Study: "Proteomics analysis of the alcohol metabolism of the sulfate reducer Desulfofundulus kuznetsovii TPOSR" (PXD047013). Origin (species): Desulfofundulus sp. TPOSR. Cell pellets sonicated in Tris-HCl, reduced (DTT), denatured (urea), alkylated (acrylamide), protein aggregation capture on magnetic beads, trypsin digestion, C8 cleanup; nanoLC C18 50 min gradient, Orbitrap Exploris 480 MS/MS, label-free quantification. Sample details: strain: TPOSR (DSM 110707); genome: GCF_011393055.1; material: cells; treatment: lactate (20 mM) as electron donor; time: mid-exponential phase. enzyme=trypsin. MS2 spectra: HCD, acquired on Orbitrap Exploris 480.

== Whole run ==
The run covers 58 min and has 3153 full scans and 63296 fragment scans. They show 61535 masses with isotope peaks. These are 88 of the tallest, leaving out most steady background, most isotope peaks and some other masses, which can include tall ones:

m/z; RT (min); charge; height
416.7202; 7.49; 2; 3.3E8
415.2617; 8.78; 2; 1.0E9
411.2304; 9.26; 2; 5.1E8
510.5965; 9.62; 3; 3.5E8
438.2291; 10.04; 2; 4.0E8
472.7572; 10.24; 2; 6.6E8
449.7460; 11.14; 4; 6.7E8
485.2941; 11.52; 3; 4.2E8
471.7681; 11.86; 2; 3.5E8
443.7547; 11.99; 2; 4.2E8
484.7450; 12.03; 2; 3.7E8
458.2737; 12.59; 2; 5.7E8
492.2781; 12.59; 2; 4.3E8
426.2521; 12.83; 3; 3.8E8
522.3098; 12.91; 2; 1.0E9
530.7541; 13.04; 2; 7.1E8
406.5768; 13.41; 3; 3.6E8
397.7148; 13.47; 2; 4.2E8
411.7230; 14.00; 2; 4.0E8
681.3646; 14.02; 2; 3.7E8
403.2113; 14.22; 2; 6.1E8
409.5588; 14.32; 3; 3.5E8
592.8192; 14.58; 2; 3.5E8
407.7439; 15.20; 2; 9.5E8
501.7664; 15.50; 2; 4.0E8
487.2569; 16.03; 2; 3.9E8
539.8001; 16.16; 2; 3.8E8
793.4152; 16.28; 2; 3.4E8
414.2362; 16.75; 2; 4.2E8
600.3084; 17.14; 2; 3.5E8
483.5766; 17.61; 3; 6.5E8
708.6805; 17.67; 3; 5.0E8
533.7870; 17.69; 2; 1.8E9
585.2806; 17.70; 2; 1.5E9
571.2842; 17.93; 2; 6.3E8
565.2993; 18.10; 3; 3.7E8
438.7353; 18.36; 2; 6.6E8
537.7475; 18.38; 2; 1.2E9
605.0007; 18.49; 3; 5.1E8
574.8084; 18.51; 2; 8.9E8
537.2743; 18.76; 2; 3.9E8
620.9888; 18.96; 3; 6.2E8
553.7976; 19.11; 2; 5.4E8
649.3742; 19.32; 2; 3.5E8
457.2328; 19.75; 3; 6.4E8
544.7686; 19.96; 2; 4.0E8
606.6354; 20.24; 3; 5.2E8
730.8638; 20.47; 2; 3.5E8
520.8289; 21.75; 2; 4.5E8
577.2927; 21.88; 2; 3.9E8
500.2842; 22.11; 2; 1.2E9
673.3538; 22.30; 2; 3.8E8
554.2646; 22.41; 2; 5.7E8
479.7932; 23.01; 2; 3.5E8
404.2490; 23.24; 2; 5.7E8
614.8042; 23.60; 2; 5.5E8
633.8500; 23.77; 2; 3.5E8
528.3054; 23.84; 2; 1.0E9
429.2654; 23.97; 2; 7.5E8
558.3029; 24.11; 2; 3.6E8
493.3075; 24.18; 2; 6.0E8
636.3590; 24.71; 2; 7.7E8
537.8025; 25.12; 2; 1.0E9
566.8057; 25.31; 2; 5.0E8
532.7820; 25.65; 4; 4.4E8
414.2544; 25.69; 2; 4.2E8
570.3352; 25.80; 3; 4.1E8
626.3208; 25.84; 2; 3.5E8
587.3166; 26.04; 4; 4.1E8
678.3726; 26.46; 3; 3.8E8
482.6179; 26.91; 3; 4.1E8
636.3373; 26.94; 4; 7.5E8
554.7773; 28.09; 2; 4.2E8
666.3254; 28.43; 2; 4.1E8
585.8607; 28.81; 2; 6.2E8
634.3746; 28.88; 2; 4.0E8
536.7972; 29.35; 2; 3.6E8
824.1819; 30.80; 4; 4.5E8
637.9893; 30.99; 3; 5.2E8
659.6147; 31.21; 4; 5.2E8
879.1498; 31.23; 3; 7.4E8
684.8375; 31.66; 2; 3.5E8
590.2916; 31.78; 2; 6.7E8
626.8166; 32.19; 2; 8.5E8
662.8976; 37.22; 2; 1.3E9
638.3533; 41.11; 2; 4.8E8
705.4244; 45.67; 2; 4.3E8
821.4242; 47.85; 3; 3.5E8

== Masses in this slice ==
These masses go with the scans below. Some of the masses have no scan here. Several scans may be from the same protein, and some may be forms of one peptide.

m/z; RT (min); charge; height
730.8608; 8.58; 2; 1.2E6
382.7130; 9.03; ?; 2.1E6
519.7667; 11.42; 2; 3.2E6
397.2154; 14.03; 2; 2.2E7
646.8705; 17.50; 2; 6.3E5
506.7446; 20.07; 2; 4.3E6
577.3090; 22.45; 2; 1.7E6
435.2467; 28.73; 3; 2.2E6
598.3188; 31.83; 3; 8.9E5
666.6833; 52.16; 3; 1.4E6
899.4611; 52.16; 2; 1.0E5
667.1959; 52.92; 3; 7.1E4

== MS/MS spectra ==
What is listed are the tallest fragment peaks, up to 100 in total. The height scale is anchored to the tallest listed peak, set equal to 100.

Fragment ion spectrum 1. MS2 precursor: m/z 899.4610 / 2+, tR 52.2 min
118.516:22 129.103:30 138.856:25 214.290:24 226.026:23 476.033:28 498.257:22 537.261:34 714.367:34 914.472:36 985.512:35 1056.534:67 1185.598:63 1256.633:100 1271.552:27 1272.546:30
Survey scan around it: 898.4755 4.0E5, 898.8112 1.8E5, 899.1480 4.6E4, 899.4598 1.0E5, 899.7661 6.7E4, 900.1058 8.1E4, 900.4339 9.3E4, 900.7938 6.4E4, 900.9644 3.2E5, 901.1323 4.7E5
Top hit: PETTLAEAASLAAYFSR - fairly high, 90%
Protein: Rqc2 homolog RqcH (rqcH, A0A1M6BR34, Desulfofundulus thermosubterraneus)
Marked peaks: 714.367 y(6); 914.472 y(8); 985.512 y(9); 1056.534 y(10); 1185.598 y(11); 1256.633 y(12)

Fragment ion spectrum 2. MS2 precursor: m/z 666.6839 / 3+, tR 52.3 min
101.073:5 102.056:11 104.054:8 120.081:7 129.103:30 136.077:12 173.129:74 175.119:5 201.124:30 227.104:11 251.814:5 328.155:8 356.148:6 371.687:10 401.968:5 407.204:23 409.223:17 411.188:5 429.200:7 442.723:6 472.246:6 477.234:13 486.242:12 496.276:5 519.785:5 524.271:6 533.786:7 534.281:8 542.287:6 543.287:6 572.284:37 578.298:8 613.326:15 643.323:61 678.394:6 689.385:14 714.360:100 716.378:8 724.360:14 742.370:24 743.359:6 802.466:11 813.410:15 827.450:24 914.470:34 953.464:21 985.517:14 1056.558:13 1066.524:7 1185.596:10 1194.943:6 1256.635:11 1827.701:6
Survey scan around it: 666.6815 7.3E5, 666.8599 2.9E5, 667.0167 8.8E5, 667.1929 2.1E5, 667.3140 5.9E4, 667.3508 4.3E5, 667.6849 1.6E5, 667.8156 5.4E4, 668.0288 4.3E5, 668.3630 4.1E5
Against scan 1, this peptide measures about 200.12 Da heavier. The two peak together, so the shorter may have broken off the longer in the ion source. Recurring here: that scan's y(6), y(8), y(9), y(11) and y(12).
Top hit: TVPETTLAEAASLAAYFSR - high, 99%
Protein: Rqc2 homolog RqcH (rqcH, A0A1M6BR34, Desulfofundulus thermosubterraneus)
Marked peaks: 102.056 imm. E; 120.081 imm. F; 136.077 imm. Y; 173.129 a(2); 175.119 y(1); 201.124 b(2); 227.104 internal-PE; 328.155 internal-PET; 409.223 y(3); 429.200 internal-PETT; 542.287 internal-PETTL; 572.284 y(4); 613.326 internal-PETTLA; 643.323 y(5); 714.360 y(6); 827.450 y(7); 914.470 y(8); 985.517 y(9); 1056.558 y(10); 1185.596 y(11); 1256.635 y(12)

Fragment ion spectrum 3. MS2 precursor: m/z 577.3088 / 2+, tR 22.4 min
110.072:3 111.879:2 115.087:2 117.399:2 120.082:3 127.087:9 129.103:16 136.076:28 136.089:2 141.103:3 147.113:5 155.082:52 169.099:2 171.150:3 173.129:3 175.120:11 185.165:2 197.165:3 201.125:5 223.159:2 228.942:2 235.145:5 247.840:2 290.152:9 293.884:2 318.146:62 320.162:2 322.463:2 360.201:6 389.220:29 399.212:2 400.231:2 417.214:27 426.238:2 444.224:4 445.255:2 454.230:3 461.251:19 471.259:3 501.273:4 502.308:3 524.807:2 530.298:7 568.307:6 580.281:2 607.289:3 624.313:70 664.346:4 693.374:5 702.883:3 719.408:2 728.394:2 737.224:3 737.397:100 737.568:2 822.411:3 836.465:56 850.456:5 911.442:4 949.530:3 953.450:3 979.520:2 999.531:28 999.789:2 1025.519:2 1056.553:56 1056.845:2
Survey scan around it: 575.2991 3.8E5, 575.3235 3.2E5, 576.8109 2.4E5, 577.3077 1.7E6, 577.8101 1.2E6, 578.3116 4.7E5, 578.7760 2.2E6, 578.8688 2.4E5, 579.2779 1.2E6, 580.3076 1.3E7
Top hit: PGYVIYTGQR - high, 99%
Protein: Rqc2 homolog RqcH (rqcH, A0A1M6BR34, Desulfofundulus thermosubterraneus)
Marked peaks: 127.087 a(2); 136.076 imm. Y; 155.082 b(2); 175.120 y(1); 290.152 a(3); 318.146 b(3); 320.162 internal-GYV; 360.201 y(3); 389.220 a(4); 417.214 b(4); 444.224 y(4)-NH3; 461.251 y(4); 502.308 a(5); 530.298 b(5); 607.289 y(5)-NH3; 624.313 y(5); 737.397 y(6); 836.465 y(7); 999.531 y(8); 1056.553 y(9)

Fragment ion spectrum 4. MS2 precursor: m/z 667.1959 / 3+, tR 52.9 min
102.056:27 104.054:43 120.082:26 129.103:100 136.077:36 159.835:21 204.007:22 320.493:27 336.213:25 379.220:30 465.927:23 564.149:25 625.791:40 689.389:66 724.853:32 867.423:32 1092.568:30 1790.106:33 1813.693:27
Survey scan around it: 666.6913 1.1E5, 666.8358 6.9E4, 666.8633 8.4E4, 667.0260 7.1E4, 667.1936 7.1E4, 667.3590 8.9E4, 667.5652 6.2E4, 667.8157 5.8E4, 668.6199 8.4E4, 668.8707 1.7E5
Top hit: unassigned

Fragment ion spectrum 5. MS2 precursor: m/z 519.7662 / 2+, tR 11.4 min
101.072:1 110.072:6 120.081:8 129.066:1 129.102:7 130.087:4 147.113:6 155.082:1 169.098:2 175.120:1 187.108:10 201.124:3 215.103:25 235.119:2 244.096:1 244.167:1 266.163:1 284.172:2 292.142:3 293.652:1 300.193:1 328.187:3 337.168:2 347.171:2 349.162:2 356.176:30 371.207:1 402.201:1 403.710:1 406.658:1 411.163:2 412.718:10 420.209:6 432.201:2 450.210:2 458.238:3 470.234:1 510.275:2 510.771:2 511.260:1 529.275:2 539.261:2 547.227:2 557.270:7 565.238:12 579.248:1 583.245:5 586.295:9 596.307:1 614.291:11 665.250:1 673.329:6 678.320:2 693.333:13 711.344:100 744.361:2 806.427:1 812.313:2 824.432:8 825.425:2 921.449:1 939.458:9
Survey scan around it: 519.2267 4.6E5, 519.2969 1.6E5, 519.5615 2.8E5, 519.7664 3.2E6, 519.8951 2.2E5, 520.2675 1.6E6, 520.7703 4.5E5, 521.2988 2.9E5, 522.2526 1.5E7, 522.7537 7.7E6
Top hit: VDIPGHGTDK - high, 99%
Protein: Transcriptional attenuator, LytR family (SAMN02745219_02173, A0A1M6I0U6, Desulfofundulus thermosubterraneus)
Marked peaks: 110.072 imm. H; 129.102 y(1)-H2O; 130.087 y(1)-NH3; 147.113 y(1); 155.082 internal-PG; 187.108 a(2); 215.103 b(2); 292.142 internal-PGH; 300.193 a(3); 328.187 b(3); 347.171 y(7)-H2O²⁺; 349.162 internal-PGHG; 356.176 y(7)²⁺; 402.201 y(4)-H2O; 403.710 y(8)-H2O²⁺; 411.163 internal-HGTD; 412.718 y(8)²⁺; 420.209 y(4); 450.210 internal-PGHGT; 470.234 y(9)²⁺; 539.261 y(5)-H2O; 557.270 y(5); 565.238 internal-PGHGTD; 614.291 y(6); 693.333 y(7)-H2O; 711.344 y(7); 824.432 y(8); 921.449 y(9)-H2O; 939.458 y(9)

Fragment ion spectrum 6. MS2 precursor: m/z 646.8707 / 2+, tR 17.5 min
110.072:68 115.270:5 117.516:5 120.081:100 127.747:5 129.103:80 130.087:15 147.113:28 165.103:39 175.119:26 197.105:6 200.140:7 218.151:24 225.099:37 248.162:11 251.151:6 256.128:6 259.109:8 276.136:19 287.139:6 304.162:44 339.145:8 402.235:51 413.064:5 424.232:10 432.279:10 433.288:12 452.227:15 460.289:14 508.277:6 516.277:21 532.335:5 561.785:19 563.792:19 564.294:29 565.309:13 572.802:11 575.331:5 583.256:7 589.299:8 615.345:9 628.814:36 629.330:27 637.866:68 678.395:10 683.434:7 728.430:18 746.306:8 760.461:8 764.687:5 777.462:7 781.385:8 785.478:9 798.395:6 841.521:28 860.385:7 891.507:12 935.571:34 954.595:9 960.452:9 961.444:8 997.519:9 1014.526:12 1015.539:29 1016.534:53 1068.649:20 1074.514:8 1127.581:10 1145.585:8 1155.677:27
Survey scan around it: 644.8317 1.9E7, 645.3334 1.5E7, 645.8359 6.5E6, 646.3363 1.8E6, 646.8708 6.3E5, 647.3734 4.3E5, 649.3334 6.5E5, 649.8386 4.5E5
Top hit: HSNIILVNPGTK - high, 99%
Protein: Rqc2 homolog RqcH (rqcH, A0A1M6BR34, Desulfofundulus thermosubterraneus)
Marked peaks: 110.072 imm. H; 129.103 y(1)-H2O; 130.087 y(1)-NH3; 147.113 y(1); 197.105 a(2); 225.099 b(2); 248.162 y(2); 256.128 internal-PGT; 339.145 b(3); 402.235 y(4); 424.232 a(4); 452.227 b(4); 516.277 y(5); 565.309 b(5); 615.345 y(6); 637.866 p-H2O²⁺; 678.395 b(6); 728.430 y(7); 777.462 b(7); 841.521 y(8); 891.507 b(8); 954.595 y(9); 1068.649 y(10); 1155.677 y(11)

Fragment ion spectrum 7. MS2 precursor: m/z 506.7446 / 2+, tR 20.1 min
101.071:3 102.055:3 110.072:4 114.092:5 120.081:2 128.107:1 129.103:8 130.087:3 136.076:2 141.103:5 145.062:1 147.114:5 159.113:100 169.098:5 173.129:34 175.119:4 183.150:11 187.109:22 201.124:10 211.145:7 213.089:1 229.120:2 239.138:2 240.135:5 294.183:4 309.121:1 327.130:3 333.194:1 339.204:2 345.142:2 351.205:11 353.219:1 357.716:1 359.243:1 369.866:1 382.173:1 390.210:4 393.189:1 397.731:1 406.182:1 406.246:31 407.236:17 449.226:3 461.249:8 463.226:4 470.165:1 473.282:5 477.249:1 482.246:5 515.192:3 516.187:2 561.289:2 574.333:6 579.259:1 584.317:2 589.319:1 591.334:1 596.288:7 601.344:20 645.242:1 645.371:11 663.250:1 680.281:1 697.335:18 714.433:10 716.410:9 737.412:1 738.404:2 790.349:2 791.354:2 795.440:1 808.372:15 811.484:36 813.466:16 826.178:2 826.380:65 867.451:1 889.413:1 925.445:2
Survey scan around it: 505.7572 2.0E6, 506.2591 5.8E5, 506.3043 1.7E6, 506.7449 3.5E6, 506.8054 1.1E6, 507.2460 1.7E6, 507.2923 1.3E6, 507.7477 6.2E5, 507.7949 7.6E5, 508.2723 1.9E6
Top hit: SVETNMGFK - high, 99%
Protein: Transcriptional attenuator, LytR family (SAMN02745219_02173, A0A1M6I0U6, Desulfofundulus thermosubterraneus)
Marked peaks: 102.055 imm. E; 120.081 imm. F; 129.103 y(1)-H2O; 130.087 y(1)-NH3; 147.114 y(1); 159.113 a(2); 169.098 b(2)-H2O; 187.109 b(2); 201.124 internal-VE-CO; 229.120 internal-VE; 294.183 y(2); 327.130 internal-ETN-H2O; 333.194 y(3)-H2O; 345.142 internal-ETN; 351.205 y(3); 463.226 y(8)²⁺; 482.246 y(4); 579.259 y(5)-NH3; 596.288 y(5); 697.335 y(6); 808.372 y(7)-H2O; 826.380 y(7); 925.445 y(8)

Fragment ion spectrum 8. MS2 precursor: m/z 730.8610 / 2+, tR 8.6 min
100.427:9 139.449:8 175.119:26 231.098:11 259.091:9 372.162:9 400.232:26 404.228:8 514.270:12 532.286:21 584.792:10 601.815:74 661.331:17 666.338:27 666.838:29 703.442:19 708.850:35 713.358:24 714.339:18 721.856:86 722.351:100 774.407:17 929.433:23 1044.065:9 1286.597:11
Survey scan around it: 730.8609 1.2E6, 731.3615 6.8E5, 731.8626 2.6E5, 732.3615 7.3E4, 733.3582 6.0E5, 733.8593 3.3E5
Top hit: EETGNRIEQTQR - high, 99%
Protein: Rqc2 homolog RqcH (rqcH, A0A1M6BR34, Desulfofundulus thermosubterraneus)
Marked peaks: 175.119 y(1); 231.098 a(2); 259.091 b(2); 404.228 y(3); 514.270 y(4)-H2O; 532.286 y(4); 601.815 y(10)²⁺; 661.331 y(5); 666.338 y(11)²⁺; 666.838 y(11)²⁺ isotope; 721.856 p-H2O²⁺; 722.351 p-NH3²⁺; 774.407 y(6); 929.433 b(8); 1286.597 b(11)

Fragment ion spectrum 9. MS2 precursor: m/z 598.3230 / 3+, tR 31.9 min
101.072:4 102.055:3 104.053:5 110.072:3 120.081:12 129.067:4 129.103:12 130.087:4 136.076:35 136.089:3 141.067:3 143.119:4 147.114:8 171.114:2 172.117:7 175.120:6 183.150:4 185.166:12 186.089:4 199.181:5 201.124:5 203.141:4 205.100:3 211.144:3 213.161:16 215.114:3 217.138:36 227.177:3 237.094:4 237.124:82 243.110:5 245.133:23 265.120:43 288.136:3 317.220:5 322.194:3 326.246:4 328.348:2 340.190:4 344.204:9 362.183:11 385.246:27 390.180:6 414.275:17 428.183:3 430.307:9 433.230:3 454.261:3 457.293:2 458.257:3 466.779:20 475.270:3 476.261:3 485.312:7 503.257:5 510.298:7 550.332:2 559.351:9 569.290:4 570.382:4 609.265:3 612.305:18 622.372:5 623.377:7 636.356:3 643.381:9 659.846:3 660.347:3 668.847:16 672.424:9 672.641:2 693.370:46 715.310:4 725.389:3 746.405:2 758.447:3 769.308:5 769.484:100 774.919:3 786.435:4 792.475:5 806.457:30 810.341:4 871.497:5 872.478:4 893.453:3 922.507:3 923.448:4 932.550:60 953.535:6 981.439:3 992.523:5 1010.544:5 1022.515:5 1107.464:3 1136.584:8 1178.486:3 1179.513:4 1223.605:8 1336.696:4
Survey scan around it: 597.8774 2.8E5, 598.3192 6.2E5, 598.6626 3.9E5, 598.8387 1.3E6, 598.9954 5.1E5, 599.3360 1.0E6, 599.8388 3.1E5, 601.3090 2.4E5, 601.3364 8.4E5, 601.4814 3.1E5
Top hit: MIVLLSNDDGIHAPGLK - fairly high, 90%
Protein: 5'-nucleotidase SurE (surE, A0A1M6DGQ6, Desulfofundulus thermosubterraneus)
Marked peaks: 104.053 imm. M; 110.072 imm. H; 129.103 y(1)-H2O; 130.087 y(1)-NH3; 147.114 y(1); 217.138 a(2); 245.133 b(2); 317.220 y(3); 326.246 internal-IVL; 344.204 b(3); 414.275 y(4); 454.261 y(9)²⁺; 457.293 b(4); 485.312 y(5); 503.257 y(10)-NH3²⁺; 570.382 b(5); 612.305 y(12)²⁺; 622.372 y(6); 659.846 y(13)-H2O²⁺; 660.347 y(13)-NH3²⁺; 668.847 y(13)²⁺; 725.389 y(14)²⁺; 774.919 y(15)²⁺; 792.475 y(8); 1022.515 y(10); 1136.584 y(11); 1223.605 y(12); 1336.696 y(13)

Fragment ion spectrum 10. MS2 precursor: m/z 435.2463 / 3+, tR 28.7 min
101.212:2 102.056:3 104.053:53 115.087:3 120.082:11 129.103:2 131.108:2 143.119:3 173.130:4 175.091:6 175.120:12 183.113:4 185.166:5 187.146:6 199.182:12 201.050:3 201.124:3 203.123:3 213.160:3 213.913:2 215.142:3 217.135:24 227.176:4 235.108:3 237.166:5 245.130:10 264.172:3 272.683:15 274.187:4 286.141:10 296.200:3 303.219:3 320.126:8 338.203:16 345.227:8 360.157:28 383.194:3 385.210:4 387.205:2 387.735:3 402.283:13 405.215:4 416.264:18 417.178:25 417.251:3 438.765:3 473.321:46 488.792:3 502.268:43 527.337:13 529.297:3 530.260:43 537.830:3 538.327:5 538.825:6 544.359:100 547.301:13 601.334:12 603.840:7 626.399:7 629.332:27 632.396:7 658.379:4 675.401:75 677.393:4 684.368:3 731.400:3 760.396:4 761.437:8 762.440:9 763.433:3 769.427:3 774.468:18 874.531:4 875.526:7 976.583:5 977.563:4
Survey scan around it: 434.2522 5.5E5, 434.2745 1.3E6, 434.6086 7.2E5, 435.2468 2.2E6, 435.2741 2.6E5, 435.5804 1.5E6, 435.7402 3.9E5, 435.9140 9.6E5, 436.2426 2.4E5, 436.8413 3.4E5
Top hit: PFDGLVMAAVRK - high, 99%
Protein: Rqc2 homolog RqcH (rqcH, A0A1M6BR34, Desulfofundulus thermosubterraneus)
Marked peaks: 104.053 imm. M; 120.082 imm. F; 129.103 y(1)-H2O; 185.166 internal-LV-CO; 213.160 internal-LV; 217.135 a(2); 237.166 y(4)²⁺; 245.130 b(2); 264.172 y(5)-NH3²⁺; 272.683 y(5)²⁺; 286.141 internal-DGL; 303.219 y(2); 320.126 internal-FDG; 338.203 y(6)²⁺; 360.157 b(3); 385.210 internal-DGLV; 387.735 y(7)²⁺; 402.283 y(3); 417.178 b(4); 473.321 y(4); 502.268 a(5); 527.337 y(5)-NH3; 530.260 b(5); 544.359 y(5); 601.334 a(6); 603.840 y(11)²⁺; 629.332 b(6); 658.379 y(6)-NH3; 675.401 y(6); 774.468 y(7)

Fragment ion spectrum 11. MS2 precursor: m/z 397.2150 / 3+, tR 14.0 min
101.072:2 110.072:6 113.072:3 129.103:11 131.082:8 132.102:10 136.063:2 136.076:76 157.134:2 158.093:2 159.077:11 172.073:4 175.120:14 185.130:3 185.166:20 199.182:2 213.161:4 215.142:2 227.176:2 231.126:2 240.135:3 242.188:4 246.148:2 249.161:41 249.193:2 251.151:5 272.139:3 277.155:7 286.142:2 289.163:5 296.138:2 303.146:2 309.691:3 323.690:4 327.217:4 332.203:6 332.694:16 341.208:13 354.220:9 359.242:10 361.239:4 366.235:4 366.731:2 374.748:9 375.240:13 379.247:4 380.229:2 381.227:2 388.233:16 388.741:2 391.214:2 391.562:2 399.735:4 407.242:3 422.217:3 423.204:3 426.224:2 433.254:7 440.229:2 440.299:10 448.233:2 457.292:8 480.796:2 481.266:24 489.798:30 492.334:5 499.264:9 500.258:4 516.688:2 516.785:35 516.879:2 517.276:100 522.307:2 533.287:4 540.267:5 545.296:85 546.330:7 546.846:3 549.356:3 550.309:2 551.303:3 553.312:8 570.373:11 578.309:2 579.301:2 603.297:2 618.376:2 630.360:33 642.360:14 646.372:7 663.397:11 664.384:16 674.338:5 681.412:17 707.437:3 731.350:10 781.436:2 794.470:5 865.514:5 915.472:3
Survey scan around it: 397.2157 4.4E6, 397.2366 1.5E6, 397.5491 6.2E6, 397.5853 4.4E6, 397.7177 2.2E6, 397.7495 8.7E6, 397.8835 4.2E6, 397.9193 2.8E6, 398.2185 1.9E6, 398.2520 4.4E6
Top hit: no confident match

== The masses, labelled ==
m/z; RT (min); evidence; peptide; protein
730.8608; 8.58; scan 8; EETGNRIEQTQR; rqcH
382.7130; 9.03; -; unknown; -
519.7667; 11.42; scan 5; VDIPGHGTDK; Transcriptional attenuator, LytR family (A0A1M6I0U6)
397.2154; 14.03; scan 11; unknown; -
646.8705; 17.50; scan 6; HSNIILVNPGTK; rqcH
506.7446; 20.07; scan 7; SVETNMGFK; Transcriptional attenuator, LytR family (A0A1M6I0U6)
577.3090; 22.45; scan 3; PGYVIYTGQR; rqcH
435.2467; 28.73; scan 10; PFDGLVMAAVRK; rqcH
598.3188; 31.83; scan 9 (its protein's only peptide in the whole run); MIVLLSNDDGIHAPGLK; surE (rests on one peptide)
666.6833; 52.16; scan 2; TVPETTLAEAASLAAYFSR; rqcH
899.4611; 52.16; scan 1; PETTLAEAASLAAYFSR; rqcH
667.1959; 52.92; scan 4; unknown; -

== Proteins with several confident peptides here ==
- Scans 1, 2, 3, 6, 8 and 10: 6 peptides of Rqc2 homolog RqcH (rqcH, A0A1M6BR34, Desulfofundulus thermosubterraneus). These scans cover residues 2-13, 126-137, 403-414, 517-535 and 560-569 of its 585 residues.
- Scans 5 and 7: 2 peptides of Transcriptional attenuator, LytR family (SAMN02745219_02173, A0A1M6I0U6, Desulfofundulus thermosubterraneus). These scans cover residues 75-84 and 215-223 of its 414 residues.